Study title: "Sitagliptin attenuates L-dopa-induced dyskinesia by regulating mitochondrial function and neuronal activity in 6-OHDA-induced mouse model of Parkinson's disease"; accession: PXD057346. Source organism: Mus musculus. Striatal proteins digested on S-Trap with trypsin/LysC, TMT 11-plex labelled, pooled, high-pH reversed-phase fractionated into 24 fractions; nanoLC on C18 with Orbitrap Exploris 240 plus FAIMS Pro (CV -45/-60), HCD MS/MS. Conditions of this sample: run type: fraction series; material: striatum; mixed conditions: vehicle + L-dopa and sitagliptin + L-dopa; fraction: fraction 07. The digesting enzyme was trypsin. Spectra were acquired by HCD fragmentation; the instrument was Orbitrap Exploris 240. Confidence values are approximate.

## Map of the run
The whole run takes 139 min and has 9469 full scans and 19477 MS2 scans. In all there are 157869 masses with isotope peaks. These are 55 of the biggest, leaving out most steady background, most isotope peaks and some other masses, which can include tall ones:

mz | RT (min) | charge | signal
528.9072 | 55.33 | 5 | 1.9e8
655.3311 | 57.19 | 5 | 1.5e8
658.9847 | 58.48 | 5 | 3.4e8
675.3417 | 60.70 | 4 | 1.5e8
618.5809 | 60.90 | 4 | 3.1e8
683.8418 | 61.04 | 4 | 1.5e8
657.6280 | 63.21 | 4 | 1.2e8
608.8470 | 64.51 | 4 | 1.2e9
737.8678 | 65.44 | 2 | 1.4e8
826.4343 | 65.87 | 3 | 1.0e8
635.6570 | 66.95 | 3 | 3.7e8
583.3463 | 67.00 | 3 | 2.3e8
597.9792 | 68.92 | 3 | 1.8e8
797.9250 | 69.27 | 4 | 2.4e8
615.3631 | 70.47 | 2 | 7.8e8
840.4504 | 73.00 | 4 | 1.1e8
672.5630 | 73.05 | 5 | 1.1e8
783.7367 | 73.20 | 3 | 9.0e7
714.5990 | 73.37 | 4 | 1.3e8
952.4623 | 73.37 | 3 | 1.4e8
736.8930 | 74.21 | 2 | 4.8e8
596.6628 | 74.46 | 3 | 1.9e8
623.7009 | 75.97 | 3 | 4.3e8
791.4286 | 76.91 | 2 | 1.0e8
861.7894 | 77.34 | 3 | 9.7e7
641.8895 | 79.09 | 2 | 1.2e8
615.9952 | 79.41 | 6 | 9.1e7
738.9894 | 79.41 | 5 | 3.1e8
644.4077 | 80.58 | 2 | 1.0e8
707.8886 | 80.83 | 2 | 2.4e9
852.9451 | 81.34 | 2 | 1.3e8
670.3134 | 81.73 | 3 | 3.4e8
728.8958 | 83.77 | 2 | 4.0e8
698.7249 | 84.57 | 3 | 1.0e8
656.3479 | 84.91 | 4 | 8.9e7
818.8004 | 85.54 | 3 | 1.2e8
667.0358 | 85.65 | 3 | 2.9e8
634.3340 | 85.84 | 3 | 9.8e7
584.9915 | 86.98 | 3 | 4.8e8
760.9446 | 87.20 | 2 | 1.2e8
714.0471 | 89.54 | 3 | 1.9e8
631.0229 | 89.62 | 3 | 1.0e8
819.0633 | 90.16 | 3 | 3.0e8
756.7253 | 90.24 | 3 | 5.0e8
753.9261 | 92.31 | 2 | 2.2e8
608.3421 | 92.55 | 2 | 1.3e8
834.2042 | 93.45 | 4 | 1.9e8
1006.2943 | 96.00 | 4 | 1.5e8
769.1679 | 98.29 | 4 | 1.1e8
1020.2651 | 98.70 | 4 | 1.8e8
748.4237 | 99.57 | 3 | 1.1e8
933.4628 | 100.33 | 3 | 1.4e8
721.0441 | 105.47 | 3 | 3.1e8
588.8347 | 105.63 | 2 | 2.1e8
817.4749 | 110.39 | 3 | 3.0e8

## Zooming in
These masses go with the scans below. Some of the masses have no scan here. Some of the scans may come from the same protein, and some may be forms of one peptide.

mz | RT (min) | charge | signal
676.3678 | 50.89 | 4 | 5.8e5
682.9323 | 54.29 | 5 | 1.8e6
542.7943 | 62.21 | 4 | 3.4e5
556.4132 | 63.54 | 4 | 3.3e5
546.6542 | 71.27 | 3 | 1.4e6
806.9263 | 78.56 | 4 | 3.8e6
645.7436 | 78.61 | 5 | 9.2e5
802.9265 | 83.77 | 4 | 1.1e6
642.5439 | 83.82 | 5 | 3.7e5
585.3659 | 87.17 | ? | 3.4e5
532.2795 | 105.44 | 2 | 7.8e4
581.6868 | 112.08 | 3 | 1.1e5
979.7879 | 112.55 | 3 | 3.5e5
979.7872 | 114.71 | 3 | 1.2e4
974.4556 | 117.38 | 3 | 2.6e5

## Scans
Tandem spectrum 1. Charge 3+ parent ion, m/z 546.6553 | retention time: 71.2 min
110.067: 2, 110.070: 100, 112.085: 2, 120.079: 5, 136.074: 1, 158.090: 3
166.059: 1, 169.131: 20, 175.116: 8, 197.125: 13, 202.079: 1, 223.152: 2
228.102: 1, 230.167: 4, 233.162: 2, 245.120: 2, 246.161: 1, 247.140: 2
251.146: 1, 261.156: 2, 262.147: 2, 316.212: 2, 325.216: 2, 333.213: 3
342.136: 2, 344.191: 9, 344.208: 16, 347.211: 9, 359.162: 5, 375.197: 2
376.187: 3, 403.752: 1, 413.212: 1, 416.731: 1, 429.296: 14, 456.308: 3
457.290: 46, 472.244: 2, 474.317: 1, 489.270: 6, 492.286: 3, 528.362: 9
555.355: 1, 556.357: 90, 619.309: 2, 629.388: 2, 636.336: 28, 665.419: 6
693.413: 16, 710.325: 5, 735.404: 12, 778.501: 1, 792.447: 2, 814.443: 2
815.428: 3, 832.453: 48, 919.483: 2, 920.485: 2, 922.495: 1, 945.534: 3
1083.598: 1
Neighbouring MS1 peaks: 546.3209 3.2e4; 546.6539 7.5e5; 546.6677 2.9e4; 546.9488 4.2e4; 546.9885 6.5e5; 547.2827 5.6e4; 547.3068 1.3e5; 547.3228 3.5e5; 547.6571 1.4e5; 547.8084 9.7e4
Peptide candidates:
#1 [+229.1629]-NIVHLPVFLNSR - near certain, 99%
Peaks accounted for:
Imm-H	110.07
Imm-R-NH3	112.09
Imm-F	120.08
y1-NH3	158.09
internal PV-CO	169.13
y1	175.12
internal PV	197.13
internal NS	202.08
internal HL-CO	223.15
tag ion	230.17
internal FL-CO	233.16
y2-NH3	245.12
internal VF	247.14
internal HL	251.15
internal FL	261.16
y2	262.15
a1	316.21
internal PVF	344.19
b1	344.21
b4²⁺	347.21
y3-NH3	359.16
internal FLN	375.20
y3	376.19
b5²⁺	403.75
y7²⁺	416.73
a2	429.30
b2	457.29
y4-NH3	472.24
y4	489.27
a3	528.36
b3	556.36
y5-NH3	619.31
y5	636.34
a4	665.42
b4	693.41
y6	735.40
y7-H2O	814.44
y7-NH3	815.43
y7	832.45
y8	945.53

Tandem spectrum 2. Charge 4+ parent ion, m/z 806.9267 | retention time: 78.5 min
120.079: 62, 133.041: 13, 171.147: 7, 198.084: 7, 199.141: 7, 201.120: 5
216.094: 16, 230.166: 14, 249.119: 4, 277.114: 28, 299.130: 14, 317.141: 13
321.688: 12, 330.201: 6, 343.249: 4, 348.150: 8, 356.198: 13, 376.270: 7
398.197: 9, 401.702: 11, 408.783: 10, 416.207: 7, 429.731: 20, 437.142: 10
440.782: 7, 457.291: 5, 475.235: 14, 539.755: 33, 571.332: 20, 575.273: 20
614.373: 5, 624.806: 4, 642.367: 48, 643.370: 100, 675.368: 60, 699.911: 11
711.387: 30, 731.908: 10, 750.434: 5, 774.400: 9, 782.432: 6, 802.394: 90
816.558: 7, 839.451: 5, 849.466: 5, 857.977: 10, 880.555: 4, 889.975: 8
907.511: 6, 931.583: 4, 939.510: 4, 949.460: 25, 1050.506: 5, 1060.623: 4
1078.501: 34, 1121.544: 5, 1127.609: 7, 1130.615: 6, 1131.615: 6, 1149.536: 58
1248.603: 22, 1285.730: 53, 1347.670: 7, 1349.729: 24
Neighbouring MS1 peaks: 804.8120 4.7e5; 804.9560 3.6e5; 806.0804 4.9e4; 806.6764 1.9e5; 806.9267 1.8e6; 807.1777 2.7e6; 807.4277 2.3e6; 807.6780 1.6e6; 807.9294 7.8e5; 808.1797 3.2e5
Peptide candidates:
#1 [+229.1629]-INNAC[+57.0215]FEAVVVTNTIPQEDK[+229.1629]M[+15.9949]K[+229.1629] - near certain, 99%
Peaks accounted for:
Imm-F	120.08
Imm-C(cam)	133.04
internal VV-CO	171.15
internal TN-H2O	198.08
internal VV	199.14
internal VT	201.12
internal TN	216.09
tag ion	230.17
internal FE-CO	249.12
internal FE	277.11
internal TNT-H2O	299.13
internal TNT	317.14
b1	343.25
internal FEA	348.15
y1	376.27
y3-CH4SO²⁺	408.78
internal VTNT	416.21
internal C[+57.0215]FE	437.14
y3²⁺	440.78
b2	457.29
b3	571.33
a4	614.37
b4	642.37
y7-CH4SO²⁺	643.37
y7²⁺	675.37
y8-CH4SO²⁺	699.91
y8²⁺	731.91
y9-CH4SO²⁺	750.43
a5	774.40
y9²⁺	782.43
b5	802.39
y3-CH4SO	816.56
y10²⁺	839.45
y11-CH4SO²⁺	857.98
y3	880.56
y11²⁺	889.98
y12-CH4SO²⁺	907.51
y4-CH4SO	931.58
y12²⁺	939.51
b6	949.46
a7	1050.51
y5-CH4SO	1060.62
b7	1078.50
a8	1121.54
b8	1149.54
b9	1248.60
y7-CH4SO	1285.73
b10	1347.67
y7	1349.73

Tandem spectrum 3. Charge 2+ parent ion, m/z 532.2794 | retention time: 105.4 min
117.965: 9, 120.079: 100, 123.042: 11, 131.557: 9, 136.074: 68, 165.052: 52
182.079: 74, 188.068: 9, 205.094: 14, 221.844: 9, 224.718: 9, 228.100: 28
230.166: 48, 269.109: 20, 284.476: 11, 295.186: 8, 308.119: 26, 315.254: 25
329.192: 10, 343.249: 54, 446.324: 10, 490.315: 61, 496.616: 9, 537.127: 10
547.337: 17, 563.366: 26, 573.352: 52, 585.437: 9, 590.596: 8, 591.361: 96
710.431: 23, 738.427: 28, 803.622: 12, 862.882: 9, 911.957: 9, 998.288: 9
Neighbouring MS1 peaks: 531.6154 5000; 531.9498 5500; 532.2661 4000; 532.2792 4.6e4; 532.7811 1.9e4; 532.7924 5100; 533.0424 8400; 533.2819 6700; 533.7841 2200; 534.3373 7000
Peptide candidates:
#1 [+229.1629]-IFTFGSY - near certain, 99%
Peaks accounted for:
Imm-F	120.08
Imm-Y	136.07
y1	182.08
internal FG	205.09
tag ion	230.17
y2	269.11
y3-H2O	308.12
a1	315.25
b1	343.25
b2	490.32
a3	563.37
b3-H2O	573.35
b3	591.36
a4	710.43
b4	738.43

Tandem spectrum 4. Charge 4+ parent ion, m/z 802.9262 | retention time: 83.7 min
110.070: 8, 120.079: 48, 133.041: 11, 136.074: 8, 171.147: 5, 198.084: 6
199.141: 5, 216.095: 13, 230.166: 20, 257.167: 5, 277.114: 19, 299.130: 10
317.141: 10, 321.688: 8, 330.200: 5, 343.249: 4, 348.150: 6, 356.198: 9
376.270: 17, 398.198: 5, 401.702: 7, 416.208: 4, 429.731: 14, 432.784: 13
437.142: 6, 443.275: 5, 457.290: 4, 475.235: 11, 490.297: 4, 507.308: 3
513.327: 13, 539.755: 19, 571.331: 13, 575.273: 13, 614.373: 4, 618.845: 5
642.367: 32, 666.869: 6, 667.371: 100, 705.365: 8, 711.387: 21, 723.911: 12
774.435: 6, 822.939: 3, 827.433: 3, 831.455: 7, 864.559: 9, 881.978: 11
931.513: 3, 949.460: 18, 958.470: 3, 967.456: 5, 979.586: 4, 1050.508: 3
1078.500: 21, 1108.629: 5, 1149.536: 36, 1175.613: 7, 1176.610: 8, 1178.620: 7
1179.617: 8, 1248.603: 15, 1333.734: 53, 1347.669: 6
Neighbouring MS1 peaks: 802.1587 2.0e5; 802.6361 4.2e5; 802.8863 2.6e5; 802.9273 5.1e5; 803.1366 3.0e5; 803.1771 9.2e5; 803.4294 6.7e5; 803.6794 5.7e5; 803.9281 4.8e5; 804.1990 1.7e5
Against scan 2, this peptide measures about 16.00 Da lighter. Shared peaks include scan 2's b3, b4, b6, b7, b8, b9, b10 and y1. Moved by the same mass, divided by the ion's charge: that scan's y3 to 864.56, y3²⁺ to 432.78, y7 to 1333.73, y7²⁺ to 667.37, y8²⁺ to 723.91.
Peptide candidates:
#1 [+229.1629]-INNAC[+57.0215]FEAVVVTNTIPQEDK[+229.1629]MK[+229.1629] - near certain, 99%
Peaks accounted for:
Imm-F	120.08
Imm-C(cam)	133.04
internal VV-CO	171.15
internal TN-H2O	198.08
internal VV	199.14
internal TN	216.10
tag ion	230.17
internal FE	277.11
internal TNT-H2O	299.13
internal TNT	317.14
b1	343.25
internal FEA	348.15
y1	376.27
internal VTNT	416.21
y3²⁺	432.78
internal C[+57.0215]FE	437.14
b2	457.29
y4²⁺	490.30
y2	507.31
b3	571.33
a4	614.37
y6²⁺	618.85
b4	642.37
y7²⁺	667.37
y8²⁺	723.91
y9²⁺	774.44
y10-NH3²⁺	822.94
internal PQEDK[+229.1629]	827.43
y10²⁺	831.46
y3	864.56
y11²⁺	881.98
y12²⁺	931.51
b6	949.46
internal PQEDK[+229.1629]M	958.47
y4	979.59
a7	1050.51
b7	1078.50
y5	1108.63
b8	1149.54
b9	1248.60
y7	1333.73
b10	1347.67

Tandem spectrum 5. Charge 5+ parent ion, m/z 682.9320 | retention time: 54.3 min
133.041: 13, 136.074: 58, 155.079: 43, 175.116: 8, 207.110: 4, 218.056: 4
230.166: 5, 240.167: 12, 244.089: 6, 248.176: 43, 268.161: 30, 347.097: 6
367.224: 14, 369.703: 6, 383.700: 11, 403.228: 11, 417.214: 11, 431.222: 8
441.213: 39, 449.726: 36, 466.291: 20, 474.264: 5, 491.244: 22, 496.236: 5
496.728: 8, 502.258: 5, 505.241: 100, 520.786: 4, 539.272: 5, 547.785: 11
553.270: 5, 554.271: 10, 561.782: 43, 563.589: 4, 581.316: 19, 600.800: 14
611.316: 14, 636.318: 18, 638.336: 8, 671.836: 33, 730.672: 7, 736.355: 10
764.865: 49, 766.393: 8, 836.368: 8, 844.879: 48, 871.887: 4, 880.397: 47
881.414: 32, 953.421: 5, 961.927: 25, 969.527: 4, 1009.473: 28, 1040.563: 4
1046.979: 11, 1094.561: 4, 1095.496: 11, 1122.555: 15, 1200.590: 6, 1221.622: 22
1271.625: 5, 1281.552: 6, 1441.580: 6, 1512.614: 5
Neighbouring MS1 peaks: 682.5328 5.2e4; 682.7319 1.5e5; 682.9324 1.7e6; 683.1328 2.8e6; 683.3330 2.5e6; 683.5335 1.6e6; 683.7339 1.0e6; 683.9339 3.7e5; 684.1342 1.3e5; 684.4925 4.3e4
Peptide candidates: unassigned

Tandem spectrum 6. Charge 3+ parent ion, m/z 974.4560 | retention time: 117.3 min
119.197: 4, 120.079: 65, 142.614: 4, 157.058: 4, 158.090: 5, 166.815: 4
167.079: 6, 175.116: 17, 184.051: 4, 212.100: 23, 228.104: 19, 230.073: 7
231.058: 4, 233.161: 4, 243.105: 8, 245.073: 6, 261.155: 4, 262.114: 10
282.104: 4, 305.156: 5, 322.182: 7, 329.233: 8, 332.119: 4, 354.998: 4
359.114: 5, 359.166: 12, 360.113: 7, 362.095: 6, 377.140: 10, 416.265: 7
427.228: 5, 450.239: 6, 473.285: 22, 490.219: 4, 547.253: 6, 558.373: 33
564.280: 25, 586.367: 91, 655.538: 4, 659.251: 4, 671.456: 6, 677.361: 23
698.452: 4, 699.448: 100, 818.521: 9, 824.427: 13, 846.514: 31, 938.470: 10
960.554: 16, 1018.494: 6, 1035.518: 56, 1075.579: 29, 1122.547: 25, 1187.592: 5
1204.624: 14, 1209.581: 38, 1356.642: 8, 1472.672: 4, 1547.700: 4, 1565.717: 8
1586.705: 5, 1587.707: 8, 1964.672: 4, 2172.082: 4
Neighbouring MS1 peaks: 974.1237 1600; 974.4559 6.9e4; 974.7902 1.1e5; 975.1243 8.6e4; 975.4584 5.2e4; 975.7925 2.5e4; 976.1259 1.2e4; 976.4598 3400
Peptide candidates:
#1 [+229.1629]-VSGILFNDEMDDFSSPNFINQFR - near certain, 99%
Peaks accounted for:
Imm-F	120.08
y1-NH3	158.09
y1	175.12
internal PN	212.10
internal ND	230.07
internal DD	231.06
internal LF-CO	233.16
internal NQ	243.11
internal DE	245.07
internal LF	261.16
internal FN	262.11
y2-NH3	305.16
y2	322.18
b1	329.23
internal NDE	359.11
internal PNF	359.17
internal MDD	362.10
internal FND	377.14
b2	416.27
y3	450.24
b3	473.29
internal LFND	490.22
y4-NH3	547.25
a4	558.37
y4	564.28
b4	586.37
a5	671.46
y5	677.36
b5	699.45
a6	818.52
y6	824.43
b6	846.51
y7	938.47
b7	960.55
y8-NH3	1018.49
y8	1035.52
b8	1075.58
y9	1122.55
b9-NH3	1187.59
b9	1204.62
y10	1209.58
y11	1356.64
b12-H2O	1547.70
b12	1565.72
y13	1586.71
y13+i	1587.71

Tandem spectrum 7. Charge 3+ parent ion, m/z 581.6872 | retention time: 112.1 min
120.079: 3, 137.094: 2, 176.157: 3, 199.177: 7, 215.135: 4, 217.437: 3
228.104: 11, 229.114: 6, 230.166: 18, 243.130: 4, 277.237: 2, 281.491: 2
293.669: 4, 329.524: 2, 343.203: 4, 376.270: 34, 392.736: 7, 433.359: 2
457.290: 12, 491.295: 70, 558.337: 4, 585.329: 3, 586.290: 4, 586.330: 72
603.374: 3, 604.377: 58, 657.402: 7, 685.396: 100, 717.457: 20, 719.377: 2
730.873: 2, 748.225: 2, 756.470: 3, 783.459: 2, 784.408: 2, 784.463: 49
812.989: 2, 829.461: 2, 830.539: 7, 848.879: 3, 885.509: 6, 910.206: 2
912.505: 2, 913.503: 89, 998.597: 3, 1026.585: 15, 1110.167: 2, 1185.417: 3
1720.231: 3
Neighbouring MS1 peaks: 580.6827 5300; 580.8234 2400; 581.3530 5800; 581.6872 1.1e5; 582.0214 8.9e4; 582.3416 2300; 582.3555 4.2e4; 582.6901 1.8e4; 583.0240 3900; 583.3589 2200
Peptide candidates:
#1 [+229.1629]-NIEVVELLLDK[+229.1629] - near certain, 99%
Peaks accounted for:
internal IE-CO	215.14
internal EV	229.11
tag ion	230.17
internal IE	243.13
y1	376.27
b2	457.29
y2	491.30
a3	558.34
b3	586.33
y3	604.38
a4	657.40
b4	685.40
y4	717.46
a5	756.47
b5	784.46
y5	830.54
a6	885.51
b6	913.50
a7	998.60
b7	1026.59

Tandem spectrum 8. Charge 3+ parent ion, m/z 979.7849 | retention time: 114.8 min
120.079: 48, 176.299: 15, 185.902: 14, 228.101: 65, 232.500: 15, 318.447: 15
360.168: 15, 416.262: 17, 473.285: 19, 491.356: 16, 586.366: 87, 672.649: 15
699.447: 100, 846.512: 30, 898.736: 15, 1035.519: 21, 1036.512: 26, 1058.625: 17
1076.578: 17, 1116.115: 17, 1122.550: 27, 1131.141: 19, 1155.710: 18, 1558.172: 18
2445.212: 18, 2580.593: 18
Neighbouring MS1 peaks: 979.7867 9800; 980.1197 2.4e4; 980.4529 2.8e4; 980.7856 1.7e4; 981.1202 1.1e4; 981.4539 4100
Compared with scan 6, this peptide measures about 15.99 Da heavier. Recurring here: scan 6's b2, b3, b4, b5, b6, y8 and y9.
Peptide candidates:
#1 [+229.1629]-VSGILFNDEM[+15.9949]DDFSSPNFINQFR - very likely, 90%
Peaks accounted for:
Imm-F	120.08
b2	416.26
b3	473.29
b4	586.37
b5	699.45
b6	846.51
y8	1035.52
y9	1122.55

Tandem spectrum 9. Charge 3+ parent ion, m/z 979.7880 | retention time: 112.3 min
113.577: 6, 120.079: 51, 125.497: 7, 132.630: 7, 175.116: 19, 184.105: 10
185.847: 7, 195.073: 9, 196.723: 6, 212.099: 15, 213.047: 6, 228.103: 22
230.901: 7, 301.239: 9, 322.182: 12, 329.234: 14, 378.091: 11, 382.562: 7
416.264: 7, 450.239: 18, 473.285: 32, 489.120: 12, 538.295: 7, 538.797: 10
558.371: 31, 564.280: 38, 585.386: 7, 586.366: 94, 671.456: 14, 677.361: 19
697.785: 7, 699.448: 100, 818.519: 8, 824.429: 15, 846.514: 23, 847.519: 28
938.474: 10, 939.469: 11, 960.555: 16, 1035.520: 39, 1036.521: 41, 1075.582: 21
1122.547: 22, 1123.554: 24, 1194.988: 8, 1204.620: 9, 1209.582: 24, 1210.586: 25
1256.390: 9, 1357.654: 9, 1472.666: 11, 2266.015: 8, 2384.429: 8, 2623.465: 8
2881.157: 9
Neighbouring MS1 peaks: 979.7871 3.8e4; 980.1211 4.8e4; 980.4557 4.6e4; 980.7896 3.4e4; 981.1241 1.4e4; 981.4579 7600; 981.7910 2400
The same precursor as scan 8, but 2 min earlier. Recurring here: scan 8's b2, b3, b4, b5, b6, y8 and y9.
Peptide candidates:
#1 [+229.1629]-VSGILFNDEM[+15.9949]DDFSSPNFINQFR - near certain, 99%
Peaks accounted for:
Imm-F	120.08
y1	175.12
internal PN-CO	184.11
internal PN	212.10
a1	301.24
y2	322.18
b1	329.23
internal M[+15.9949]DD	378.09
b2	416.26
y3	450.24
b3	473.29
a4	558.37
y4	564.28
b4	586.37
a5	671.46
y5	677.36
b5	699.45
a6	818.52
y6	824.43
b6	846.51
y7	938.47
b7	960.56
y8	1035.52
y8+i	1036.52
b8	1075.58
y9	1122.55
y9+i	1123.55
b9	1204.62
y10	1209.58
y10+i	1210.59

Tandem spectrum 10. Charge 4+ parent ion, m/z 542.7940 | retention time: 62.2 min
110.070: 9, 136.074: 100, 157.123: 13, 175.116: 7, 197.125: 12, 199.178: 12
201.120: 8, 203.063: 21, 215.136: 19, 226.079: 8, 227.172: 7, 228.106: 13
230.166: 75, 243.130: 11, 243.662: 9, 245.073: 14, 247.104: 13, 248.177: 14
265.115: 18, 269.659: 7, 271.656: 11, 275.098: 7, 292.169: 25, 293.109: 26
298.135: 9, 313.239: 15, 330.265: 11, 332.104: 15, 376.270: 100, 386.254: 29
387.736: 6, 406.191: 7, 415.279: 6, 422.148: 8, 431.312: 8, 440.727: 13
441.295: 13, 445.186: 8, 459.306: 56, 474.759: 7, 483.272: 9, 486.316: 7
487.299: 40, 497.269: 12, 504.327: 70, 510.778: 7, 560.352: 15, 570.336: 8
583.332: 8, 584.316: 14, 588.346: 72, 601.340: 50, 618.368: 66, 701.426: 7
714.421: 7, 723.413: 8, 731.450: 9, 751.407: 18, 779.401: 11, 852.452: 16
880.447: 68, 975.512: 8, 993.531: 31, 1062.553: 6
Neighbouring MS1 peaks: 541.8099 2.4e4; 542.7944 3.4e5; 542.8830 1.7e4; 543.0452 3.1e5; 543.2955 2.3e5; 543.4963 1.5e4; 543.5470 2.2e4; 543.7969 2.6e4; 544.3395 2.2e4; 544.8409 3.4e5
Peptide candidates:
#1 TK[+229.1629]EYELLSDELNQK[+229.1629] - near certain, 99%
Peaks accounted for:
Imm-Y	136.07
internal LL-CO	199.18
internal LS	201.12
internal SD	203.06
internal EL-CO	215.14
internal LL	227.17
tag ion	230.17
internal EL	243.13
internal DE	245.07
internal EY-CO	265.12
internal EY-H2O	275.10
internal EY	293.11
internal SDE	332.10
y1	376.27
internal YEL	406.19
internal EYE	422.15
a2	431.31
b5²⁺	440.73
b2-H2O	441.30
internal LSDE	445.19
b2	459.31
y2-H2O	486.32
y2-NH3	487.30
b6²⁺	497.27
y2	504.33
a3	560.35
b3-H2O	570.34
b3	588.35
y3-NH3	601.34
y3	618.37
y4-NH3	714.42
a4	723.41
y4	731.45
b4	751.41
internal K[+229.1629]EYE	779.40
a5	852.45
b5	880.45
y6	975.51
b6	993.53
y7	1062.55

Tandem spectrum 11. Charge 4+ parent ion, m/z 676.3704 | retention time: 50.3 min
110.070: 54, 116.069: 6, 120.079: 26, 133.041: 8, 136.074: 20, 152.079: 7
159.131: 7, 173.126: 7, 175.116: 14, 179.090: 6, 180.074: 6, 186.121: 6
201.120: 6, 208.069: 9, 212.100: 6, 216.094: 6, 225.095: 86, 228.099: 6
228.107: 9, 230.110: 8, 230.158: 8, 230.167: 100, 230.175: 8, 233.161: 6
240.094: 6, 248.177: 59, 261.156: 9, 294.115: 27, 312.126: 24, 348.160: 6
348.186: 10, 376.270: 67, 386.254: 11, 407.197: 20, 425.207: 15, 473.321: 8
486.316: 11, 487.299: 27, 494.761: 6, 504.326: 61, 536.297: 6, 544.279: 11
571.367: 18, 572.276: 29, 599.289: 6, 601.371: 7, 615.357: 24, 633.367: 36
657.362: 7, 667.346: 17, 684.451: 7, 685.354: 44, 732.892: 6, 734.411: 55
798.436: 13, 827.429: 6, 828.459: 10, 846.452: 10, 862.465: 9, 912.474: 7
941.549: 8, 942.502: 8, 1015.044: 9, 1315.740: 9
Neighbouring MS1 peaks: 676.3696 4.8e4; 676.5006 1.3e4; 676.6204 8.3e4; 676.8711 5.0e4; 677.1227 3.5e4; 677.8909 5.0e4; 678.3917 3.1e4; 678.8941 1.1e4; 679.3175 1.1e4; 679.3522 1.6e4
Peptide candidates:
#1 SHSIFLINVK[+229.1629]QENTQTEQK[+229.1629] - near certain, 99%
Peaks accounted for:
Imm-H	110.07
Imm-F	120.08
internal SI-CO	173.13
internal SI	201.12
internal TQ-H2O	212.10
internal NT	216.09
b2	225.10
internal TQ	230.11
tag ion	230.17
internal IF-CO	233.16
internal IF	261.16
b3-H2O	294.12
b3	312.13
internal SIF	348.19
y1	376.27
b4-H2O	407.20
b4	425.21
y2-H2O	486.32
y2-NH3	487.30
y2	504.33
a5	544.28
internal NVK[+229.1629]	571.37
b5	572.28
y3-H2O	615.36
y3	633.37
a6	657.36
b6-H2O	667.35
internal INVK[+229.1629]	684.45
b6	685.35
y4	734.41
b7	798.44
y10²⁺	846.45
y5	862.47
b8	912.47

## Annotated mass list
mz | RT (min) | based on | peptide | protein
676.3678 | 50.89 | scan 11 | SHSIFLINVK[+229.1629]QENTQTEQK[+229.1629] | Kif5b
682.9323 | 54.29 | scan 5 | unlabelled | -
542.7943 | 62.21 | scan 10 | TK[+229.1629]EYELLSDELNQK[+229.1629] | Kif5b
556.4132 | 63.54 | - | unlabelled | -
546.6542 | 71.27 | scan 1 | [+229.1629]-NIVHLPVFLNSR | Kidins220
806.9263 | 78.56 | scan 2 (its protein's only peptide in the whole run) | [+229.1629]-INNAC[+57.0215]FEAVVVTNTIPQEDK[+229.1629]M[+15.9949]K[+229.1629] | Prps1 (rests on one peptide)
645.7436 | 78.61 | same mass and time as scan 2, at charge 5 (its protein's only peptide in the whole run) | [+229.1629]-INNAC[+57.0215]FEAVVVTNTIPQEDK[+229.1629]M[+15.9949]K[+229.1629] | Prps1 (rests on one peptide)
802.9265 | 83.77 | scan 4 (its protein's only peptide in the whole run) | [+229.1629]-INNAC[+57.0215]FEAVVVTNTIPQEDK[+229.1629]MK[+229.1629] | Prps1 (rests on one peptide)
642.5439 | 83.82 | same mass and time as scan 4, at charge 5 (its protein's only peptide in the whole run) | [+229.1629]-INNAC[+57.0215]FEAVVVTNTIPQEDK[+229.1629]MK[+229.1629] | Prps1 (rests on one peptide)
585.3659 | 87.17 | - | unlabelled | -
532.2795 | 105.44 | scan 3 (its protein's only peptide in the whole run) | [+229.1629]-IFTFGSY | Papolg (or a close relative) (rests on one peptide)
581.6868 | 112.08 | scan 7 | [+229.1629]-NIEVVELLLDK[+229.1629] | Kidins220
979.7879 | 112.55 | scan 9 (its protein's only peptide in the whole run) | [+229.1629]-VSGILFNDEM[+15.9949]DDFSSPNFINQFR | Ggt1 (rests on one peptide)
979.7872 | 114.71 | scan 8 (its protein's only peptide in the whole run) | [+229.1629]-VSGILFNDEM[+15.9949]DDFSSPNFINQFR | Ggt1 (rests on one peptide)
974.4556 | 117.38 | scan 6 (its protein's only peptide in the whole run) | [+229.1629]-VSGILFNDEMDDFSSPNFINQFR | Ggt1 (rests on one peptide)

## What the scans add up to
- Scans 1 and 7: 2 peptides of Kinase D-interacting substrate of 220 kDa (Kidins220, E9Q9B7). These scans cover residues 347-357 and 836-847 of its 1793 residues.
- Scans 10 and 11: 2 peptides of Kinesin-1 heavy chain (Kif5b, Q61768). These scans cover residues 204-222 and 513-526 of its 963 residues.